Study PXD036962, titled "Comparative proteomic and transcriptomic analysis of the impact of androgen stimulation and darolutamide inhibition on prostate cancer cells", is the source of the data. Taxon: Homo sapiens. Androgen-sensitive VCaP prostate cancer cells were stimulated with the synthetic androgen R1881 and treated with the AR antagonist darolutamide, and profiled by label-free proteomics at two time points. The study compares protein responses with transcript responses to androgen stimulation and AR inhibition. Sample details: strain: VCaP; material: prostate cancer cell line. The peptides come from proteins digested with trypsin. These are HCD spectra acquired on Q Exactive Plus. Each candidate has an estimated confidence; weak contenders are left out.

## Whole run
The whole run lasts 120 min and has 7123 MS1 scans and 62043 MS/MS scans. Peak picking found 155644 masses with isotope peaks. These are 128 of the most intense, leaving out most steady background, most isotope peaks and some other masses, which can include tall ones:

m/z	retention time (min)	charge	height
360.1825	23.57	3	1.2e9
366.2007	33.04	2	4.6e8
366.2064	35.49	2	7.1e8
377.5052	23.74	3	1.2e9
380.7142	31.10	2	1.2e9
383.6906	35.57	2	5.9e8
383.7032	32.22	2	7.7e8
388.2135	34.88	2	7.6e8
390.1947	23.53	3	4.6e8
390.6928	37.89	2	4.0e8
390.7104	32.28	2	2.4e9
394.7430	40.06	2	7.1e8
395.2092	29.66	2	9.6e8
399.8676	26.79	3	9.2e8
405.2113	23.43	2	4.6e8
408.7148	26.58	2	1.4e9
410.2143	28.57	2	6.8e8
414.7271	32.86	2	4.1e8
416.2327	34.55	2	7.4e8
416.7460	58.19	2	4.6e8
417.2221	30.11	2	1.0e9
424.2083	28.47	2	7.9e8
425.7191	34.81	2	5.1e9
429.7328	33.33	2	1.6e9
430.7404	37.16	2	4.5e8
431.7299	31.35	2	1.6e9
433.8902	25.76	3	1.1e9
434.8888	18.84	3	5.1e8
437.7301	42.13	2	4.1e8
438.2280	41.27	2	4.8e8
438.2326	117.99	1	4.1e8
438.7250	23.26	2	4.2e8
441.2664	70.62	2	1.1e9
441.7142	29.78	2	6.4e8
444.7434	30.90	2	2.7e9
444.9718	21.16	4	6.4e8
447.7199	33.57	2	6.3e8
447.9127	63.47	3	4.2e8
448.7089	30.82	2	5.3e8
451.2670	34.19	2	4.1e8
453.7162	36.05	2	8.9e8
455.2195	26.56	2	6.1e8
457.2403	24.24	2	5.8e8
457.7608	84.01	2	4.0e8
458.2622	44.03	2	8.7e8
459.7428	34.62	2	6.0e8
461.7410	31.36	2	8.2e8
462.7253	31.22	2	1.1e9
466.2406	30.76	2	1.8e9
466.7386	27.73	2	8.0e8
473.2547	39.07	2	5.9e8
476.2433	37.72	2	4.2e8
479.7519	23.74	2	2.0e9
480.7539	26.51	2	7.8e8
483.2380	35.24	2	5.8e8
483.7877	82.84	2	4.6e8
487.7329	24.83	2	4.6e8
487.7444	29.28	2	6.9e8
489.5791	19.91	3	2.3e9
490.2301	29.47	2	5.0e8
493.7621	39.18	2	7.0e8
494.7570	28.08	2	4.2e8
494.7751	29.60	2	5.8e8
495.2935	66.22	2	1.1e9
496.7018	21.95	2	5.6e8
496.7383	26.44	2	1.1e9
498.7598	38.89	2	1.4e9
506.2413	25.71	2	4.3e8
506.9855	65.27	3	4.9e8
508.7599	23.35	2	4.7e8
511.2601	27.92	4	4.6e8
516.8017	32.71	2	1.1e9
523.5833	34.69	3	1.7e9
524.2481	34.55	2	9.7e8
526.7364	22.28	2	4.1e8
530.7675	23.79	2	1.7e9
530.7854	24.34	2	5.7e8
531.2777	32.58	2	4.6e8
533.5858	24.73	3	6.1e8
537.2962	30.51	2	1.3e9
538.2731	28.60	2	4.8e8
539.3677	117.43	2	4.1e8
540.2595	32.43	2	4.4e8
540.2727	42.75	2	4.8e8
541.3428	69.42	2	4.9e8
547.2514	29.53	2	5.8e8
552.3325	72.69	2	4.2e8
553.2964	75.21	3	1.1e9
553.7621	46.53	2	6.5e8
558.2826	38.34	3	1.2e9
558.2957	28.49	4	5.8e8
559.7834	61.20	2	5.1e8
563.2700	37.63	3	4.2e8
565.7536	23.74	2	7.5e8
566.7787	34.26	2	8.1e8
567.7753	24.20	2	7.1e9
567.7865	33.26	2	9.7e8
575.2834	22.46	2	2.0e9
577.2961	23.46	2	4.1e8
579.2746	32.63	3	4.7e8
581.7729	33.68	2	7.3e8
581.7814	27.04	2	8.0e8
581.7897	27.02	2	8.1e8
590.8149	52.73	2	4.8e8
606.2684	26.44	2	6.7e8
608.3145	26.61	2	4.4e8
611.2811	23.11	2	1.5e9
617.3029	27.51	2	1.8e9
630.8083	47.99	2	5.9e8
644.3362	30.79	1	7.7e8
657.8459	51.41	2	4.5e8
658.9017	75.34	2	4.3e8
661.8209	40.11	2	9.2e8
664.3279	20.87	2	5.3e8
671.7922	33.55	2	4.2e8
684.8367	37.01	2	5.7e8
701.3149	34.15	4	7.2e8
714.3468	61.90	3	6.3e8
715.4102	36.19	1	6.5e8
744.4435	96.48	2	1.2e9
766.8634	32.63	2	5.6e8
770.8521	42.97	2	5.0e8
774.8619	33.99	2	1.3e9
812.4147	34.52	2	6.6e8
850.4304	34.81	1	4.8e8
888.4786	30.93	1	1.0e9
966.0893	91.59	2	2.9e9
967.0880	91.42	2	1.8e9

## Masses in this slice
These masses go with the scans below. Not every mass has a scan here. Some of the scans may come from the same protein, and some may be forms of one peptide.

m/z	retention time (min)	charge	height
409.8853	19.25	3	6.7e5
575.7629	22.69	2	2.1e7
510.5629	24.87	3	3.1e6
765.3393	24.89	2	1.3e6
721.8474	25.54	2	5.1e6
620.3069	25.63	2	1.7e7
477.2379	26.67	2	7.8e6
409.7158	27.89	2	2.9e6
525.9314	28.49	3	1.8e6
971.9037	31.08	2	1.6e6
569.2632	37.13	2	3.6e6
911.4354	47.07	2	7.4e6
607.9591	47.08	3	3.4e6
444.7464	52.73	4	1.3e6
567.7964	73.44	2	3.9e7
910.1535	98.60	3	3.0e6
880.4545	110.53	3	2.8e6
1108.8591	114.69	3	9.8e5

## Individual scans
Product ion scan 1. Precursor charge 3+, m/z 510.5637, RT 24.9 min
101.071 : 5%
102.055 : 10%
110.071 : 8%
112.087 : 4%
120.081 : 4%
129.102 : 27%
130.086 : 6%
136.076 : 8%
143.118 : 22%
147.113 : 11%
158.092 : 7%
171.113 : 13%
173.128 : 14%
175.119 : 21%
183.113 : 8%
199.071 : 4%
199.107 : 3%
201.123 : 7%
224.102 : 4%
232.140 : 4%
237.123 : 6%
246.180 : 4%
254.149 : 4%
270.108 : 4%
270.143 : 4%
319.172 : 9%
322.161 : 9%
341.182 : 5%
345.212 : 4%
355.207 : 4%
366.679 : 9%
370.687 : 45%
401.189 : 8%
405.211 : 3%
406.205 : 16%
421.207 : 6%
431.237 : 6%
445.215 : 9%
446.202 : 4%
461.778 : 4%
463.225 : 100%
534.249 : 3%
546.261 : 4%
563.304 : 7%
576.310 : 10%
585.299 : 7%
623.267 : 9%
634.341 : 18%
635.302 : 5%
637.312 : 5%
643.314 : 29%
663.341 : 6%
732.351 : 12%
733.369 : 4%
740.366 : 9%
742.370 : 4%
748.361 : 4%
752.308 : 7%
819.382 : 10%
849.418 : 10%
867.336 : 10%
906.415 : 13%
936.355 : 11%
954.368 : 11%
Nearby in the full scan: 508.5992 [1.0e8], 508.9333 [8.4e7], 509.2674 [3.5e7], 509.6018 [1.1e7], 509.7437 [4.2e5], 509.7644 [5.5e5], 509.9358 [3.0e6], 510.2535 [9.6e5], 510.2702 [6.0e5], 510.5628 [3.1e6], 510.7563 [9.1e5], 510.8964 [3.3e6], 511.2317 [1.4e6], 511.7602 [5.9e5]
Proposed peptide: KYESDEDSLGSSGR
Match confidence: 0.99
Other contenders: none
From: Eukaryotic elongation factor 2 kinase (EEF2K, O00418)
Peak assignments: 175.12 [y1], 232.14 [y2], 319.17 [y3], 406.21 [y4], 463.23 [y5], 576.31 [y6], 663.34 [y7], 421.21 [b3], 623.27 [b5], 752.31 [b6], 867.34 [b7], 954.37 [b8], 158.09 [y1-NH3], 445.22 [y5-H2O], 446.20 [y5-NH3], 936.36 [b8-H2O], 102.06 [imm(E)], 112.09 [imm(R-NH3)], 136.08 [imm(Y)]

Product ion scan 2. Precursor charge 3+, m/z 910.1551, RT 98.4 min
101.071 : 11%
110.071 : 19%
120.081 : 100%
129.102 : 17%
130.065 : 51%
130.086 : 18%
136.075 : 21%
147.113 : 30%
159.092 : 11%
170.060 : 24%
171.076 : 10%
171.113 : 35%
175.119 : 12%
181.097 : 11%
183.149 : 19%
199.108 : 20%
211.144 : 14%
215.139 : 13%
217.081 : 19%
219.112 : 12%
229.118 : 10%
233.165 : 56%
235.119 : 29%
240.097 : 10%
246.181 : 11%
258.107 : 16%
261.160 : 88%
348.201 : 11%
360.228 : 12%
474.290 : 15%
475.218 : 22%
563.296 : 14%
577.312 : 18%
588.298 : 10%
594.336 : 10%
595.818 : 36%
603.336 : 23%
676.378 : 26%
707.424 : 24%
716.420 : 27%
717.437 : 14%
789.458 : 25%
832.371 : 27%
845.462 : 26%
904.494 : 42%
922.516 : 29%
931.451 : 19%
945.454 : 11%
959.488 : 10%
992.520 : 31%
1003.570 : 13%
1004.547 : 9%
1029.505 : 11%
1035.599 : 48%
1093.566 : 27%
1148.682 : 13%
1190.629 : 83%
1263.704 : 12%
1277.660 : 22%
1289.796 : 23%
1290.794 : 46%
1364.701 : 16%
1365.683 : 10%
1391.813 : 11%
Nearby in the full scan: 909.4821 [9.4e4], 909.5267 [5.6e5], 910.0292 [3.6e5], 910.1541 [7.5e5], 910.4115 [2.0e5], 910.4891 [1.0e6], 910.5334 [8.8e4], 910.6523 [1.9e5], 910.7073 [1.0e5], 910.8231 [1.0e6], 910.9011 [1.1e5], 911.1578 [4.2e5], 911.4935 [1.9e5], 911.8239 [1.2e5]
Proposed peptide: IFVPHISQLLDTSSPTFELEDLVK
Match confidence: 0.99
Other contenders: none
From: Secernin-3 (SCRN3, Q0VDG4)
Peak assignments: 147.11 [y1], 246.18 [y2], 474.29 [y4], 603.34 [y5], 716.42 [y6], 845.46 [y7], 992.52 [y8], 1190.63 [y10], 595.82 [y10²⁺], 1277.66 [y11], 1364.70 [y12], 261.16 [b2], 360.23 [b3], 594.34 [b5], 707.42 [b6], 922.52 [b8], 1035.60 [b9], 1148.68 [b10], 1263.70 [b11], 129.10 [y1-H2O], 130.09 [y1-NH3], 959.49 [y17-NH3²⁺], 233.17 [a2], 171.11 [internal PT-CO], 181.10 [internal PT-H2O], 199.11 [internal PT], 217.08 [internal DT], 229.12 [internal LD], 235.12 [internal PH], 348.20 [internal PHI], 475.22 [internal PTFE], 563.30 [internal PHISQ], 588.30 [internal PTFEL], 676.38 [internal PHISQL], 101.07 [imm(Q)], 110.07 [imm(H)], 120.08 [imm(F)]

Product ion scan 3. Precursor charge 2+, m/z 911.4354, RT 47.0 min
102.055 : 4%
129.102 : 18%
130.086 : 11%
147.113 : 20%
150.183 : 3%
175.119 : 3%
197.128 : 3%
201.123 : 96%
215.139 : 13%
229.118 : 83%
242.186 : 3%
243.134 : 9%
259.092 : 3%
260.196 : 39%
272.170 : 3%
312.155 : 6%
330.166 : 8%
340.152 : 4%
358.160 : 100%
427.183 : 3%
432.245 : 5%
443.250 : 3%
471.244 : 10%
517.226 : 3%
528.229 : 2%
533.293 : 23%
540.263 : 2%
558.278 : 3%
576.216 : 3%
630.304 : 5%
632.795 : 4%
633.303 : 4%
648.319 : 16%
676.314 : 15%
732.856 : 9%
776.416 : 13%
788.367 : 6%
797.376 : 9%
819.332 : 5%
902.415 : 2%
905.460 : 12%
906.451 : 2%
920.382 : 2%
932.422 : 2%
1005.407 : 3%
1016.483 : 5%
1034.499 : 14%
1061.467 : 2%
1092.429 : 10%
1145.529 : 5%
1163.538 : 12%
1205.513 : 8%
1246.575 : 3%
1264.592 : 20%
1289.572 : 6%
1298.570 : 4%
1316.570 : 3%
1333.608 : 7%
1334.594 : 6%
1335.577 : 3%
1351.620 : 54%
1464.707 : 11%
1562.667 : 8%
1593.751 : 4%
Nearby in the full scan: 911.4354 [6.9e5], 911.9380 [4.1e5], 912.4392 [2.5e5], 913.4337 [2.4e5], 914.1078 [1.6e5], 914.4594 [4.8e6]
Proposed peptide: DIEISTEEEKDTGDLK
Match confidence: 0.99
Other contenders: none
From: La-related protein 7 (LARP7, Q4G0J3)
Peak assignments: 147.11 [y1], 260.20 [y2], 432.25 [y4], 533.29 [y5], 648.32 [y6], 776.42 [y7], 905.46 [y8], 1034.50 [y9], 1163.54 [y10], 1264.59 [y11], 632.80 [y11²⁺], 1351.62 [y12], 676.31 [y12²⁺], 1464.71 [y13], 732.86 [y13²⁺], 1593.75 [y14], 797.38 [y14²⁺], 229.12 [b2], 358.16 [b3], 471.24 [b4], 558.28 [b5], 788.37 [b7], 1289.57 [b11], 1562.67 [b14], 129.10 [y1-H2O], 130.09 [y1-NH3], 242.19 [y2-H2O], 630.30 [y6-H2O], 1016.48 [y9-H2O], 1145.53 [y10-H2O], 1246.58 [y11-H2O], 1333.61 [y12-H2O], 1334.59 [y12-NH3], 340.15 [b3-H2O], 540.26 [b5-H2O], 201.12 [a2], 330.17 [a3], 443.25 [a4], 215.14 [internal IE-CO], 243.13 [internal IE], 259.09 [internal EE], 102.06 [imm(E)]

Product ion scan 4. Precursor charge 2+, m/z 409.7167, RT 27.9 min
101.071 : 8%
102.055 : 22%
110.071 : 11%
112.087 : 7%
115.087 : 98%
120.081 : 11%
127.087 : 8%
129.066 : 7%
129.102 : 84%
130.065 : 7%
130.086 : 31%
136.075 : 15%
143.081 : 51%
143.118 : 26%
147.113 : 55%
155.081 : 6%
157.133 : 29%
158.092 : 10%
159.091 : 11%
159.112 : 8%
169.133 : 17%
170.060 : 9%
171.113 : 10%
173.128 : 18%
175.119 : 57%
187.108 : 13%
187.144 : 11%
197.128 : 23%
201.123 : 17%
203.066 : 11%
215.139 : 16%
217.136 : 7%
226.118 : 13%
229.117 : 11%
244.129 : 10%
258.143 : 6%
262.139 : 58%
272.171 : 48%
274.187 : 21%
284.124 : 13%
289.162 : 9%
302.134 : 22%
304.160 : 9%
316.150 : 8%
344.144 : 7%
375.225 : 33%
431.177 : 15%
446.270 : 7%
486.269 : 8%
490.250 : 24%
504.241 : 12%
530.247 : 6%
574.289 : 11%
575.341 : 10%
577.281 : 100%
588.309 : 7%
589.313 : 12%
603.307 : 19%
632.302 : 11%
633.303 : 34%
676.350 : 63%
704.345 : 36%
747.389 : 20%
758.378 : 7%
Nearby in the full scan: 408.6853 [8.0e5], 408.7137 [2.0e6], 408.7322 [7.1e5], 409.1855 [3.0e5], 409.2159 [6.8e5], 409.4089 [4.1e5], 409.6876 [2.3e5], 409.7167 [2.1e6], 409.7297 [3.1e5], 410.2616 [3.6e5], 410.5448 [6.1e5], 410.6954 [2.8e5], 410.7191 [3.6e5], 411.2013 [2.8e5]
Proposed peptide: AAVSDLDK
Match confidence: 0.99
Other contenders: none
From: Zinc finger FYVE domain-containing protein 16 (ZFYVE16, Q7Z3T8)
Peak assignments: 147.11 [y1], 262.14 [y2], 375.23 [y3], 490.25 [y4], 577.28 [y5], 676.35 [y6], 747.39 [y7], 143.08 [b2], 129.10 [y1-H2O], 130.09 [y1-NH3], 244.13 [y2-H2O], 115.09 [a2], 258.14 [internal AVS], 284.12 [internal VSD-H2O], 302.13 [internal VSD], 316.15 [internal SDL], 344.14 [internal DLD], 431.18 [internal SDLD]

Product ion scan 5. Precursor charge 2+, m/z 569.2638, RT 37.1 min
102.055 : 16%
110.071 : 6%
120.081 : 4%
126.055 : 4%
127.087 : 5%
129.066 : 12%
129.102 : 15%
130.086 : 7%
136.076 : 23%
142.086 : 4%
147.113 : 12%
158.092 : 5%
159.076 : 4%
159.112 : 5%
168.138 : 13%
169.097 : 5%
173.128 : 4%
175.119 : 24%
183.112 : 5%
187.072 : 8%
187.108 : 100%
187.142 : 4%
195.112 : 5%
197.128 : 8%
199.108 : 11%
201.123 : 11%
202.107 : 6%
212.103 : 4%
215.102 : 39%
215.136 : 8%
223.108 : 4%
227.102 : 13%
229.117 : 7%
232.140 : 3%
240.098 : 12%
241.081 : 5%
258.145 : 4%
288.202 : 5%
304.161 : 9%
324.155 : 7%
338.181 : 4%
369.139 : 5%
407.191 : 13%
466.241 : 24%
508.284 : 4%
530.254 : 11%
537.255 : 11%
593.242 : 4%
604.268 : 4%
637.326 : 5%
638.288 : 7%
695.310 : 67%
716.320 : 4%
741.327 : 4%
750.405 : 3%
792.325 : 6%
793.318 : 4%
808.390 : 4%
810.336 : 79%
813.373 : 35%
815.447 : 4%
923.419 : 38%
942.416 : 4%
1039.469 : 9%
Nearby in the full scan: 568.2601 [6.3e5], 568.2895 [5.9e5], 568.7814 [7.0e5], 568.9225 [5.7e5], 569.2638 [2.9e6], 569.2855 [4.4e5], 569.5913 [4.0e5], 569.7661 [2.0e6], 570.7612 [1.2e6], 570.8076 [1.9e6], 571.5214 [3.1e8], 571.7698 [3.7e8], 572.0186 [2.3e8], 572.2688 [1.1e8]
Proposed peptide: DVIDGGDQYR
Match confidence: 0.99
Other contenders: none
From: Mitochondrial ribonuclease P catalytic subunit (PRORP, O15091)
Peak assignments: 175.12 [y1], 338.18 [y2], 466.24 [y3], 638.29 [y5], 695.31 [y6], 810.34 [y7], 923.42 [y8], 215.10 [b2], 158.09 [y1-NH3], 792.33 [y7-H2O], 187.11 [a2], 201.12 [internal ID-CO], 229.12 [internal ID], 136.08 [imm(Y)]

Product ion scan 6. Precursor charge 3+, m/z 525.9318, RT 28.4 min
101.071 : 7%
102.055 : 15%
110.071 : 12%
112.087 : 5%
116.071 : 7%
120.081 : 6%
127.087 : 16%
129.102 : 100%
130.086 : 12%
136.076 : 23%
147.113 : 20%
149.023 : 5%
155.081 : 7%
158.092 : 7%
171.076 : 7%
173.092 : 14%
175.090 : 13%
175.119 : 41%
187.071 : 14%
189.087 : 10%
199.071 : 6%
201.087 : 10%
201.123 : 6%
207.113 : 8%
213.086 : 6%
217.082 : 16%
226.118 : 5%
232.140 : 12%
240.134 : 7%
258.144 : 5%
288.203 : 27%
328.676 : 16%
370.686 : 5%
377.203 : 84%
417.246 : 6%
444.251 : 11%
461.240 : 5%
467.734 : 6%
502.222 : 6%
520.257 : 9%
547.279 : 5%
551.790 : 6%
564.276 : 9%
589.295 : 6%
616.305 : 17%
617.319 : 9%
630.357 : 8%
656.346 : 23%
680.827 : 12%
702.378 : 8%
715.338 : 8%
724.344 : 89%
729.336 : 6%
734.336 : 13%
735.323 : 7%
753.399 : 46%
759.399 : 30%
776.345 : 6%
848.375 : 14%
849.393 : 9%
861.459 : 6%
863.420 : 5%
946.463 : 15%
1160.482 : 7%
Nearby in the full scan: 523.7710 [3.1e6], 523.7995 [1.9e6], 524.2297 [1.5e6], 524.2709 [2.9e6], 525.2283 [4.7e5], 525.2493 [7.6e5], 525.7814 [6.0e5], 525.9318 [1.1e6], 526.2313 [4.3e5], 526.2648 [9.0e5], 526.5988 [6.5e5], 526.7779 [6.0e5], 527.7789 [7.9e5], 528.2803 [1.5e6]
Proposed peptide: KSEERPMTAEELR
Match confidence: 0.99
Other contenders: none
From: Protein SPT2 homolog (SPTY2D1, Q68D10)
Peak assignments: 175.12 [y1], 288.20 [y2], 417.25 [y3], 617.32 [y5], 946.46 [y8], 551.79 [y9²⁺], 616.31 [y10²⁺], 680.83 [y11²⁺], 724.34 [y12²⁺], 173.09 [b3²⁺], 158.09 [y1-NH3], 715.34 [y12-H2O²⁺], 520.26 [p-NH3³⁺], 502.22 [internal SEER], 102.06 [imm(E)], 112.09 [imm(R-NH3)]

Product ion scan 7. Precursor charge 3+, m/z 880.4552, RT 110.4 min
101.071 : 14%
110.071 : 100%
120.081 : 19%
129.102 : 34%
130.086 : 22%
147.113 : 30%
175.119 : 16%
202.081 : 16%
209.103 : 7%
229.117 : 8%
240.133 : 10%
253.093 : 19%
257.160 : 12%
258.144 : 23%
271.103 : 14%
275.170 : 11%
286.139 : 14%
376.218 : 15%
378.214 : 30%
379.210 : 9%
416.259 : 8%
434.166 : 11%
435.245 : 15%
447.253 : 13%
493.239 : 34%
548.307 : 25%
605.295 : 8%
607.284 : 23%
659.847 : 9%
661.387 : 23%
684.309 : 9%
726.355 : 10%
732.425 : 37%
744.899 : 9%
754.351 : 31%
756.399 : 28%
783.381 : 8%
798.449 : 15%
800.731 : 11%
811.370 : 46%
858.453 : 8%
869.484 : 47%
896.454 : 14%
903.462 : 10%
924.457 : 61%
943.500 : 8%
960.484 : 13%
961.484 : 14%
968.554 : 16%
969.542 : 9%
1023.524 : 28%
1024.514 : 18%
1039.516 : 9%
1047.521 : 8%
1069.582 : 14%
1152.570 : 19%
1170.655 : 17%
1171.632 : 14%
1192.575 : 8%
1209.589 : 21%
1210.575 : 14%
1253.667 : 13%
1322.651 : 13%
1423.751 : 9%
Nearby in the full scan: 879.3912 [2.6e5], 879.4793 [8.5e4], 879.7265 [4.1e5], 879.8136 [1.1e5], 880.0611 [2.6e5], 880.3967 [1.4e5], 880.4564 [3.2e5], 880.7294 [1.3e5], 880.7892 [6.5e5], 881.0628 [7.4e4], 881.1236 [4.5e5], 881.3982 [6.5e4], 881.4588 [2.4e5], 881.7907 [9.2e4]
Proposed peptide: (+27.99)-VIHDNFGIVEGLM(+15.99)TTVHAITATQK
Match confidence: 0.90
Other contenders: none
From: Glyceraldehyde-3-phosphate dehydrogenase (GAPDH, P04406)
Peak assignments: 147.11 [y1], 275.17 [y2], 376.22 [y3], 447.25 [y4], 548.31 [y5], 661.39 [y6], 732.43 [y7], 869.48 [y8], 435.25 [y8²⁺], 968.55 [y9], 1170.66 [y11], 858.45 [y16²⁺], 943.50 [y18²⁺], 378.21 [b3], 493.24 [b4], 607.28 [b5], 754.35 [b6], 811.37 [b7], 924.46 [b8], 1023.52 [b9], 1152.57 [b10], 1209.59 [b11], 605.30 [b11²⁺], 129.10 [y1-H2O], 130.09 [y1-NH3], 257.16 [y2-H2O], 258.14 [y2-NH3], 1192.58 [b11-NH3], 726.36 [b13-H2O²⁺], 783.38 [a7], 209.10 [internal HA], 229.12 [internal VE], 253.09 [internal HD], 286.14 [internal VEG], 434.17 [internal DNFG], 101.07 [imm(Q)], 110.07 [imm(H)], 120.08 [imm(F)]

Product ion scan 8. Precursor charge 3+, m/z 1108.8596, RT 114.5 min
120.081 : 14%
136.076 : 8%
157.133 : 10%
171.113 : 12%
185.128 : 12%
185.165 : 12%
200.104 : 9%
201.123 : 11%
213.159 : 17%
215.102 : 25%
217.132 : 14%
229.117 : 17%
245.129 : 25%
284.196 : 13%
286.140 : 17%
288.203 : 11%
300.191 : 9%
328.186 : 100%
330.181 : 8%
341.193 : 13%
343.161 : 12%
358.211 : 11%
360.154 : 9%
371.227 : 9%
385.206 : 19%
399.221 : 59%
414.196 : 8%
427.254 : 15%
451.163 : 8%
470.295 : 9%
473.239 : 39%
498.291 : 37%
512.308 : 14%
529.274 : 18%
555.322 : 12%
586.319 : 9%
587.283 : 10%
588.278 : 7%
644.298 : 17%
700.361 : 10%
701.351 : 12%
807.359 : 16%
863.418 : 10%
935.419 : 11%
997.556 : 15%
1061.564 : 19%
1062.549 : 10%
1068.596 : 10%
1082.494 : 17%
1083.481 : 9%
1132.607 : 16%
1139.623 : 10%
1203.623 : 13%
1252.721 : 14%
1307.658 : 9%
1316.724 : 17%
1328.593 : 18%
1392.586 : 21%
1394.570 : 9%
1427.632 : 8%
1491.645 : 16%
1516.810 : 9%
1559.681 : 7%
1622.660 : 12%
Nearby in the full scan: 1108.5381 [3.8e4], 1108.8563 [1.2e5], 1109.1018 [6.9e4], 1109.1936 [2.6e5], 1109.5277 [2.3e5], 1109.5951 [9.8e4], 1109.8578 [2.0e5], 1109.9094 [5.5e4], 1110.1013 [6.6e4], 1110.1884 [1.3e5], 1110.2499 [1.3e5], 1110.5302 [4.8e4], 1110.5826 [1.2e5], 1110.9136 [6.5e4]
Proposed peptide: VDIVAINDPFIDLNYMVYM(+15.99)FQYDSTHGK
Match confidence: 0.90
Other contenders: none
From: Glyceraldehyde-3-phosphate dehydrogenase (GAPDH, P04406)
Peak assignments: 341.19 [y3], 529.27 [y5], 644.30 [y6], 807.36 [y7], 935.42 [y8], 1082.49 [y9], 1392.59 [y11], 1491.65 [y12], 215.10 [b2], 328.19 [b3], 427.25 [b4], 498.29 [b5], 1328.59 [y11-CH4SO], 300.19 [a3], 470.30 [a5], 284.20 [internal IVA], 343.16 [internal IND], 358.21 [internal PFI], 360.15 [internal DPF], 399.22 [internal DIVA], 414.20 [internal AIND], 473.24 [internal DPFI], 586.32 [internal PFIDL], 700.36 [internal PFIDLN], 120.08 [imm(F)], 136.08 [imm(Y)]

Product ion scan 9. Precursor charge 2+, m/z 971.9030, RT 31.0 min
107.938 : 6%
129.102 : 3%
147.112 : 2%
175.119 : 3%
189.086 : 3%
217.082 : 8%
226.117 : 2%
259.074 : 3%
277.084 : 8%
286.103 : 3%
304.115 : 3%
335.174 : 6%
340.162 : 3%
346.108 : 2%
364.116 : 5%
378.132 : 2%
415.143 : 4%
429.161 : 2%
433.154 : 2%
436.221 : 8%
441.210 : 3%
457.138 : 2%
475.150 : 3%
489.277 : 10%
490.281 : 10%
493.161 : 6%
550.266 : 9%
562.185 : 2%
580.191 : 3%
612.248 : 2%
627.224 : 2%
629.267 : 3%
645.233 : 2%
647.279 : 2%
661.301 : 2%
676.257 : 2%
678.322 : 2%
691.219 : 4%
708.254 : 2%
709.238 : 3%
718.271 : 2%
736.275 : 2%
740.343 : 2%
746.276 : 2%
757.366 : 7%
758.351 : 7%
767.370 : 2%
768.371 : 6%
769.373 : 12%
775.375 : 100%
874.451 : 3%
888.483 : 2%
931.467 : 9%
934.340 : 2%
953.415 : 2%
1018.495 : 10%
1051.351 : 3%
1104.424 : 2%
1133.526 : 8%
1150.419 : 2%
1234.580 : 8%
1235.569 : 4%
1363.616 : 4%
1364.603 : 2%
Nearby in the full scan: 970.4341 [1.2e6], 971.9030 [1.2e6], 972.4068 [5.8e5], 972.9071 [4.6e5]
Proposed peptide: SESEM(+15.99)ETDSGVPQNTGMK
Match confidence: 0.99
Other contenders: none
From: La-related protein 7 (LARP7, Q4G0J3)
Peak assignments: 147.11 [y1], 335.17 [y3], 436.22 [y4], 550.27 [y5], 678.32 [y6], 775.38 [y7], 874.45 [y8], 931.47 [y9], 1018.50 [y10], 1133.53 [y11], 1234.58 [y12], 1363.62 [y13], 217.08 [b2], 304.12 [b3], 433.15 [b4], 580.19 [b5], 709.24 [b6], 129.10 [y1-H2O], 661.30 [y6-NH3], 757.37 [y7-H2O], 758.35 [y7-NH3], 286.10 [b3-H2O], 415.14 [b4-H2O], 562.19 [b5-H2O], 645.23 [b6-CH4SO], 691.22 [b6-H2O], 1051.35 [b10-H2O], 1104.42 [b11-CH4SO], 1150.42 [b11-H2O], 189.09 [a2], 226.12 [internal PQ], 259.07 [internal EM(+15.99)-H2O], 277.08 [internal EM(+15.99)], 340.16 [internal PQN], 346.11 [internal SEM(+15.99)-H2O], 364.12 [internal SEM(+15.99)], 378.13 [internal M(+15.99)ET], 441.21 [internal PQNT], 493.16 [internal ESEM(+15.99)], 629.27 [internal PQNTGM]

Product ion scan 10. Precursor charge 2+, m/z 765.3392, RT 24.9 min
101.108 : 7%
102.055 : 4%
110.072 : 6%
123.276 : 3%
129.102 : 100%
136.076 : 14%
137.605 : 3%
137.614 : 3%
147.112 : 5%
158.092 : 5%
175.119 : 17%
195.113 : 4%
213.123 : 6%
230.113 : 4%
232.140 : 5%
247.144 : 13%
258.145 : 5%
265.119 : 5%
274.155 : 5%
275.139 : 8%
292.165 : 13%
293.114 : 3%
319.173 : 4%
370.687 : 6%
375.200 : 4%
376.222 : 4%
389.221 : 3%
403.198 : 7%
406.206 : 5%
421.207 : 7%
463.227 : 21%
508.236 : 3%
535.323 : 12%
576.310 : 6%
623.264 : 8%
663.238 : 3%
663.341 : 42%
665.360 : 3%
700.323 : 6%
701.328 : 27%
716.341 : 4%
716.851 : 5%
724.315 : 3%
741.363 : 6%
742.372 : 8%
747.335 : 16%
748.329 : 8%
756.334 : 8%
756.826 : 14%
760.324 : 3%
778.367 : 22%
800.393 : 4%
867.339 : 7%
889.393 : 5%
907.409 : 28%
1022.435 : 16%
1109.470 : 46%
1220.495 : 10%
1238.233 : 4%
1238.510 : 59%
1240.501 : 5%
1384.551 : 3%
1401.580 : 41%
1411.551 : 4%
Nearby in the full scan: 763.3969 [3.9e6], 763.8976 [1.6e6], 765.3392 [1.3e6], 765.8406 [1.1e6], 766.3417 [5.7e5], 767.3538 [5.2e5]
The same neutral mass as scan 1, at another charge and at about the same time. Recurring here: that scan's b7, y1, y2, y3, y4, y5, y6 and y7.
Proposed peptide: KYESDEDSLGSSGR
Match confidence: 0.99
Other contenders: none
From: Eukaryotic elongation factor 2 kinase (EEF2K, O00418)
Peak assignments: 175.12 [y1], 232.14 [y2], 319.17 [y3], 406.21 [y4], 463.23 [y5], 576.31 [y6], 663.34 [y7], 778.37 [y8], 907.41 [y9], 1022.44 [y10], 1109.47 [y11], 1238.51 [y12], 1401.58 [y13], 292.17 [b2], 421.21 [b3], 508.24 [b4], 623.26 [b5], 867.34 [b7], 158.09 [y1-NH3], 889.39 [y9-H2O], 1220.50 [y12-H2O], 1384.55 [y13-NH3], 274.16 [b2-H2O], 275.14 [b2-NH3], 403.20 [b3-H2O], 101.11 [a1], 756.33 [p-H2O²⁺], 756.83 [p-NH3²⁺], 258.15 [internal SLG], 265.12 [internal YE-CO], 293.11 [internal YE], 102.06 [imm(E)], 136.08 [imm(Y)]

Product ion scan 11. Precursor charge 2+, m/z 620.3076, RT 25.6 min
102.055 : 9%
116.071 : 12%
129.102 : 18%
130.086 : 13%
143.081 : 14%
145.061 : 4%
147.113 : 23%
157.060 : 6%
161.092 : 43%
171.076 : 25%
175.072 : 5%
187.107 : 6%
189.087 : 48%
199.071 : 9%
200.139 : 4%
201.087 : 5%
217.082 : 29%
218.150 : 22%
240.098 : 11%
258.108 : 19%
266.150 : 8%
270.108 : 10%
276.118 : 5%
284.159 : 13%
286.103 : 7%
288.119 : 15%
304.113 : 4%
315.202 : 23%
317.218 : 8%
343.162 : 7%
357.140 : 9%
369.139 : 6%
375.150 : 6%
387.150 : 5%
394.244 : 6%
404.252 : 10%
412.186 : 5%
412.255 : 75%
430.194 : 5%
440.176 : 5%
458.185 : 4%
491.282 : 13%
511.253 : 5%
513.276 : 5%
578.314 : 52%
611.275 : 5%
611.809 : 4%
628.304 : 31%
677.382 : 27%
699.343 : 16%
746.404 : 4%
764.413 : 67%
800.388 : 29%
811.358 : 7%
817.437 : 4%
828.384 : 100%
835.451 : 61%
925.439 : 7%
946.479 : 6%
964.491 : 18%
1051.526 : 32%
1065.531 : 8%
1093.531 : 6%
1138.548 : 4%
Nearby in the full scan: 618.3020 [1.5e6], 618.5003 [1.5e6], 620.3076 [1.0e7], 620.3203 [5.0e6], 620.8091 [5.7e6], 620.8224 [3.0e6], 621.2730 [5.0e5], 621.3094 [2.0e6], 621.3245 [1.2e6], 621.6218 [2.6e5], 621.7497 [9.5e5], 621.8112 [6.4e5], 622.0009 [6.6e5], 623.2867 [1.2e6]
Proposed peptide: TSSEASVSSSVAK
Match confidence: 0.99
Other contenders: none
From: CDKN2A-interacting protein (CDKN2AIP, Q9NXV6)
Peak assignments: 147.11 [y1], 218.15 [y2], 317.22 [y3], 404.25 [y4], 491.28 [y5], 578.31 [y6], 677.38 [y7], 764.41 [y8], 835.45 [y9], 964.49 [y10], 1051.53 [y11], 1138.55 [y12], 189.09 [b2], 276.12 [b3], 129.10 [y1-H2O], 130.09 [y1-NH3], 200.14 [y2-H2O], 746.40 [y8-H2O], 817.44 [y9-H2O], 946.48 [y10-H2O], 171.08 [b2-H2O], 258.11 [b3-H2O], 387.15 [b4-H2O], 458.19 [b5-H2O], 161.09 [a2], 157.06 [internal SS-H2O], 175.07 [internal SS], 187.11 [internal SV], 199.07 [internal SE-H2O], 201.09 [internal EA], 217.08 [internal SE], 270.11 [internal SEA-H2O], 286.10 [internal SSE-H2O], 288.12 [internal SEA], 304.11 [internal SSE], 375.15 [internal SSEA], 102.06 [imm(E)]
Further peaks fit a co-eluting peptide: RNEIDAEPPAK/2 at m/z 620.32, with 315.20 [y3], 412.26 [y4], 513.28 [b4], 628.30 [b5], 699.34 [b6], 828.38 [b7], 925.44 [b8], 1093.53 [b10]

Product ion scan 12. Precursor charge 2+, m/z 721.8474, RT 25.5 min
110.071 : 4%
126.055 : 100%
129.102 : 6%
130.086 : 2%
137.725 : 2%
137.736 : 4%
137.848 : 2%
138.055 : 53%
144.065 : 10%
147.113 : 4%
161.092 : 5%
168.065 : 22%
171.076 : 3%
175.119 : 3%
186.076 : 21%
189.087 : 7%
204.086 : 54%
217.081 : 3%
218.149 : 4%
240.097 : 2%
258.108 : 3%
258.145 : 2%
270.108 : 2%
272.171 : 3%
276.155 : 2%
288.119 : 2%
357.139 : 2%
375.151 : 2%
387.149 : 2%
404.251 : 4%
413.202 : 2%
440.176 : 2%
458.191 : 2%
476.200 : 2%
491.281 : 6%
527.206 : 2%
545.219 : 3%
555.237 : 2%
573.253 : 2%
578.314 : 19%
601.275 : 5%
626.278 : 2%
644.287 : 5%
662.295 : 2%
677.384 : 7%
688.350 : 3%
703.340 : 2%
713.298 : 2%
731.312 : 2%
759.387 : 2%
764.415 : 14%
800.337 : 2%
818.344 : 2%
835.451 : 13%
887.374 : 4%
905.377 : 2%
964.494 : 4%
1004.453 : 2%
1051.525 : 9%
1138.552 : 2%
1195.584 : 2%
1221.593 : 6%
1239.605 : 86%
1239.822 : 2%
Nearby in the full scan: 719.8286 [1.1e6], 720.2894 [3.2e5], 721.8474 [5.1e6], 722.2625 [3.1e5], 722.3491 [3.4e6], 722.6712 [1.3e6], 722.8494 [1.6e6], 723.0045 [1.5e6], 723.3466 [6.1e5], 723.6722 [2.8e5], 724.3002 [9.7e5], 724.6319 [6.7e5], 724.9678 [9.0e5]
Proposed peptide: TSSEASVSSSVAK with O-linked sugar of composition HexNAc1 (+203.079 Da); the site is not settled
Match confidence: 0.90
Other contenders: none
From: CDKN2A-interacting protein (CDKN2AIP, Q9NXV6)
Peak assignments: 147.11 [y1], 218.15 [y2], 404.25 [y4], 491.28 [y5], 578.31 [y6], 677.38 [y7], 764.42 [y8], 835.45 [y9], 964.49 [y10], 1051.53 [y11], 1138.55 [y12], 189.09 [b2], 476.20 [b5], 662.30 [b7], 129.10 [y1-H2O], 130.09 [y1-NH3], 171.08 [b2-H2O], 258.11 [b3-H2O], 387.15 [b4-H2O], 458.19 [b5-H2O], 545.22 [b6-H2O], 644.29 [b7-H2O], 731.31 [b8-H2O], 818.34 [b9-H2O], 905.38 [b10-H2O], 1004.45 [b11-H2O], 161.09 [a2], 138.06 [HexNAc fragment oxonium], 144.07 [HexNAc fragment oxonium], 168.07 [HexNAc-2H2O oxonium], 186.08 [HexNAc-H2O oxonium], 204.09 [HexNAc oxonium], 1239.61 [Y0], 217.08 [internal SE], 258.15 [internal ASV], 270.11 [internal SEA-H2O], 288.12 [internal SEA], 375.15 [internal SSEA]

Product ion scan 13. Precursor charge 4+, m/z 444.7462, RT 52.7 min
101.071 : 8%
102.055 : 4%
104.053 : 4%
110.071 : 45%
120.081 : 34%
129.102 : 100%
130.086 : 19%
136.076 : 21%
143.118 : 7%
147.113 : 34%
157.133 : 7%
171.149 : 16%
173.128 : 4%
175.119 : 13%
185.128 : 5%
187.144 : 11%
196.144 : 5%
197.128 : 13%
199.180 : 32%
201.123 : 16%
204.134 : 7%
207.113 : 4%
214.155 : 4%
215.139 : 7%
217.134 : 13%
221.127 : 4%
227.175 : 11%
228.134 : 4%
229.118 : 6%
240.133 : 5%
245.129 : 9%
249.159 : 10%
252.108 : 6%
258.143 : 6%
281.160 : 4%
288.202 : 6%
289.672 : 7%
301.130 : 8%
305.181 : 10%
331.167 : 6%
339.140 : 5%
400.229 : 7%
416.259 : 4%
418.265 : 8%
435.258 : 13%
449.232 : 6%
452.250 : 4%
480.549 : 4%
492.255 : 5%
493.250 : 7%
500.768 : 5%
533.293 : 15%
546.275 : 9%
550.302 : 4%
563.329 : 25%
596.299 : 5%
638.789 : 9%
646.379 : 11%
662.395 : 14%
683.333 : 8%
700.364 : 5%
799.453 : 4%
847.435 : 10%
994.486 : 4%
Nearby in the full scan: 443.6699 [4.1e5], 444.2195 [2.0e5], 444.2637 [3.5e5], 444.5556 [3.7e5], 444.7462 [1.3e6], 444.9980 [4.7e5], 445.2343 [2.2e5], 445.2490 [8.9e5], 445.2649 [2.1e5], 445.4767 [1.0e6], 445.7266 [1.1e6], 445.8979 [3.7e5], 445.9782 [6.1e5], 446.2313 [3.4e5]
Proposed peptide: LQHNLAVSNHVFQLR
Match confidence: 0.99
Other contenders: none
From: Zinc finger MIZ domain-containing protein 2 (ZMIZ2, Q8NF64)
Peak assignments: 175.12 [y1], 288.20 [y2], 416.26 [y3], 563.33 [y4], 662.40 [y5], 799.45 [y6], 400.23 [y6²⁺], 500.77 [y8²⁺], 550.30 [y9²⁺], 493.25 [b4], 492.26 [y8-NH3²⁺], 214.16 [a2], 240.13 [internal AVS-H2O], 258.14 [internal AVS], 339.14 [internal SNH], 101.07 [imm(Q)], 110.07 [imm(H)], 120.08 [imm(F)]

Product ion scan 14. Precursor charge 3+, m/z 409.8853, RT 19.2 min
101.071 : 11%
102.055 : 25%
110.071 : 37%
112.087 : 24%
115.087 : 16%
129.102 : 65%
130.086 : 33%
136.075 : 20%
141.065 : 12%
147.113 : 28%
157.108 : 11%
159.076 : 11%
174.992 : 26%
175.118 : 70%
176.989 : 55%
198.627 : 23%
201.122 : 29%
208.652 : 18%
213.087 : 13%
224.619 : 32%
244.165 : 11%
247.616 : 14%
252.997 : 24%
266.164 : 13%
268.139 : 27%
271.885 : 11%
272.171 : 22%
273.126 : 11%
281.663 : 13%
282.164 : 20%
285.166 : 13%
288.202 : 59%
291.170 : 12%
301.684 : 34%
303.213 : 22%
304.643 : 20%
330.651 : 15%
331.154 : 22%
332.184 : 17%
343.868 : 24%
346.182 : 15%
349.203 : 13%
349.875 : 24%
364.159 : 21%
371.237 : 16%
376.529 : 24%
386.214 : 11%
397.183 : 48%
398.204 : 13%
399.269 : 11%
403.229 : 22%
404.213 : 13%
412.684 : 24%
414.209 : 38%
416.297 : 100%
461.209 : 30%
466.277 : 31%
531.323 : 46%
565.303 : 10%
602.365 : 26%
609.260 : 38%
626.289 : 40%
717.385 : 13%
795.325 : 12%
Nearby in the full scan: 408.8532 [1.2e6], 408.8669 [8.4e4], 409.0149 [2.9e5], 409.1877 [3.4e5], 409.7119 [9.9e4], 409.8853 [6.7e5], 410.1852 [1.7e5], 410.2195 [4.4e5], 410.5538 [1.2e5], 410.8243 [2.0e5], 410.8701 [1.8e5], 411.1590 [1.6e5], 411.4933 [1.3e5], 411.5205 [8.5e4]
Proposed peptide: QREPDADIRK
Match confidence: 0.99
Other contenders: none
From: Protein HGH1 homolog (HGH1, Q9BTY7)
Peak assignments: 147.11 [y1], 303.21 [y2], 416.30 [y3], 208.65 [y3²⁺], 531.32 [y4], 266.16 [y4²⁺], 602.37 [y5], 301.68 [y5²⁺], 717.39 [y6], 285.17 [b2], 414.21 [b3], 626.29 [b5], 129.10 [y1-H2O], 130.09 [y1-NH3], 399.27 [y3-NH3], 268.14 [b2-NH3], 397.18 [b3-NH3], 609.26 [b5-NH3], 304.64 [b5-H2O²⁺], 795.33 [b7-NH3], 101.07 [a1], 386.21 [a3], 404.21 [p-NH3³⁺], 102.06 [imm(E)], 112.09 [imm(R-NH3)]

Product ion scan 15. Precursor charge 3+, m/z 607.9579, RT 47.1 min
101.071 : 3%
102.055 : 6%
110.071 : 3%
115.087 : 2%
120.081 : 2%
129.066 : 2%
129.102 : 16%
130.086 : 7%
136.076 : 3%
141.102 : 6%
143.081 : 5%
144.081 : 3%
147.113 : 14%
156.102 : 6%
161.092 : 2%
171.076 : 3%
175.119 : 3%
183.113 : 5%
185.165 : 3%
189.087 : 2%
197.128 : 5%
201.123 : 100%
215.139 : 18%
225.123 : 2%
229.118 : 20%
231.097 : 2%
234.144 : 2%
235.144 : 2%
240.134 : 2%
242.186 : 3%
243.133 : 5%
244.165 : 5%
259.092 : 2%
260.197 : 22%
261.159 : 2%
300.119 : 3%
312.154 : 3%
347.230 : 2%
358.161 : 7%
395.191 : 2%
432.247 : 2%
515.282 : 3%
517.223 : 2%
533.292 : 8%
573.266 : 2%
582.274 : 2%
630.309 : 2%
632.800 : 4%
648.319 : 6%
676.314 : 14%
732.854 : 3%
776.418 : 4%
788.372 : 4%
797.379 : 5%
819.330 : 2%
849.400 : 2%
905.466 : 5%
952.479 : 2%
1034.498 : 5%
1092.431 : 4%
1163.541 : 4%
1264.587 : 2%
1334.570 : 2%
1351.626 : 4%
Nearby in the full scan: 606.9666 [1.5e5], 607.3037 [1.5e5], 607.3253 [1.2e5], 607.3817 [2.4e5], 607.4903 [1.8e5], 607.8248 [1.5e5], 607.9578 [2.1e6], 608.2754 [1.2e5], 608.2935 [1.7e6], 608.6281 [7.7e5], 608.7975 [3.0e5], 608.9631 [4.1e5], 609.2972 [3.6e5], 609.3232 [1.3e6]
Same neutral mass as scan 3, at another charge and at about the same time. The peaks in common include scan 3's y9, y10, y11, y11²⁺, y12, y12²⁺, y13²⁺ and y14²⁺.
Proposed peptide: DIEISTEEEKDTGDLK
Match confidence: 0.99
Other contenders: none
From: La-related protein 7 (LARP7, Q4G0J3)
Peak assignments: 147.11 [y1], 260.20 [y2], 432.25 [y4], 533.29 [y5], 648.32 [y6], 776.42 [y7], 905.47 [y8], 1034.50 [y9], 1163.54 [y10], 582.27 [y10²⁺], 1264.59 [y11], 632.80 [y11²⁺], 1351.63 [y12], 676.31 [y12²⁺], 732.85 [y13²⁺], 797.38 [y14²⁺], 229.12 [b2], 358.16 [b3], 788.37 [b7], 129.10 [y1-H2O], 130.09 [y1-NH3], 242.19 [y2-H2O], 515.28 [y5-H2O], 630.31 [y6-H2O], 573.27 [y10-H2O²⁺], 201.12 [a2], 161.09 [internal ST-CO], 171.08 [internal ST-H2O], 189.09 [internal ST], 215.14 [internal IE-CO], 225.12 [internal IE-H2O], 231.10 [internal TE], 243.13 [internal IE], 259.09 [internal EE], 102.06 [imm(E)]

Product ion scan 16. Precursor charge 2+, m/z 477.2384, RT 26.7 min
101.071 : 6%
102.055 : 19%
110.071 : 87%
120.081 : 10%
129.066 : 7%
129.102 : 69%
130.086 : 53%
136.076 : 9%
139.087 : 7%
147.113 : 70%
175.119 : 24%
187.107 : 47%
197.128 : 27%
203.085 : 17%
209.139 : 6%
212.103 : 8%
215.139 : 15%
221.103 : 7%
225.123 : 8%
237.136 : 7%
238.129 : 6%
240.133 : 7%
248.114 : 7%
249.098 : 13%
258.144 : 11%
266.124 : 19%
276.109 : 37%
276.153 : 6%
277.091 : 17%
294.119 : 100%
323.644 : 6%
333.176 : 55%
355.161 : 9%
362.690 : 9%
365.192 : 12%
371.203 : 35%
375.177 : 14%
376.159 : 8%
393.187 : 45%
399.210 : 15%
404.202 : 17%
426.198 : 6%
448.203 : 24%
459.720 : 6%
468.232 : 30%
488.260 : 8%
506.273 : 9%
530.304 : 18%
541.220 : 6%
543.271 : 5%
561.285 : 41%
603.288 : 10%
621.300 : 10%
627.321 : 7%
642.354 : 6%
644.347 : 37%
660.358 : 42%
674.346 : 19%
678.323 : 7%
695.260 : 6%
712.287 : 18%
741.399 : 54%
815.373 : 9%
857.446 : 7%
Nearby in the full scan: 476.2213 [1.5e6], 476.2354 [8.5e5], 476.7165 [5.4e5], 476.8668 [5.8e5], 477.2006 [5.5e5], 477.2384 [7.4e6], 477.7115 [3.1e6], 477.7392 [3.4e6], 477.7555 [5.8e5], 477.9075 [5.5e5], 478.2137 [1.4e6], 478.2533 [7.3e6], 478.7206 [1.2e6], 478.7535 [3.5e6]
Proposed peptide: (+27.99)-QHVIDGEK
Match confidence: 0.85
Other contenders: none
From: Proliferation-associated protein 2G4 (PA2G4, Q9UQ80)
Peak assignments: 147.11 [y1], 276.15 [y2], 333.18 [y3], 448.20 [y4], 561.29 [y5], 660.36 [y6], 399.21 [y7²⁺], 294.12 [b2], 393.19 [b3], 506.27 [b4], 621.30 [b5], 678.32 [b6], 129.10 [y1-H2O], 130.09 [y1-NH3], 258.14 [y2-H2O], 543.27 [y5-H2O], 276.11 [b2-H2O], 277.09 [b2-NH3], 375.18 [b3-H2O], 376.16 [b3-NH3], 488.26 [b4-H2O], 603.29 [b5-H2O], 129.07 [a1], 266.12 [a2], 365.19 [a3], 468.23 [p-H2O²⁺], 209.14 [internal HV-CO], 237.14 [internal HV], 101.07 [imm(Q)], 102.06 [imm(E)], 110.07 [imm(H)]

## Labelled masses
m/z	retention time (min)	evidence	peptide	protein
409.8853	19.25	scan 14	QREPDADIRK	HGH1
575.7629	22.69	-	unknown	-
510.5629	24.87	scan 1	KYESDEDSLGSSGR	EEF2K
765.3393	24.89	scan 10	KYESDEDSLGSSGR	EEF2K
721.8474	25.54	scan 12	TSSEASVSSSVAK + O-linked sugar of composition HexNAc1 (+203.079 Da) (site open)	CDKN2AIP
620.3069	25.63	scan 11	TSSEASVSSSVAK	CDKN2AIP
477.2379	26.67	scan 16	(+27.99)-QHVIDGEK	PA2G4
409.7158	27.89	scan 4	AAVSDLDK	ZFYVE16
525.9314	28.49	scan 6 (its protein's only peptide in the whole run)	KSEERPMTAEELR	SPTY2D1 (rests on one peptide)
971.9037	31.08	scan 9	SESEM(+15.99)ETDSGVPQNTGMK	LARP7
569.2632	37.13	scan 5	DVIDGGDQYR	PRORP
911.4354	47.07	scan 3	DIEISTEEEKDTGDLK	LARP7
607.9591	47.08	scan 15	DIEISTEEEKDTGDLK	LARP7
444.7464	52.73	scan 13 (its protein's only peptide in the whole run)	LQHNLAVSNHVFQLR	ZMIZ2 (rests on one peptide)
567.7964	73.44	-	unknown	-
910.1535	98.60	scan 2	IFVPHISQLLDTSSPTFELEDLVK	SCRN3
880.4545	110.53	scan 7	(+27.99)-VIHDNFGIVEGLM(+15.99)TTVHAITATQK	GAPDH
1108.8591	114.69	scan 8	VDIVAINDPFIDLNYMVYM(+15.99)FQYDSTHGK	GAPDH

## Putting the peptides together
- Scans 3, 9 and 15: 2 peptides of La-related protein 7 (LARP7, Q4G0J3). These scans cover residues 333-348 and 411-428 of its 582 residues.
- Scans 7 and 8: 2 peptides of Glyceraldehyde-3-phosphate dehydrogenase (GAPDH, P04406). These scans cover residues 28-55 and 163-186 of its 335 residues.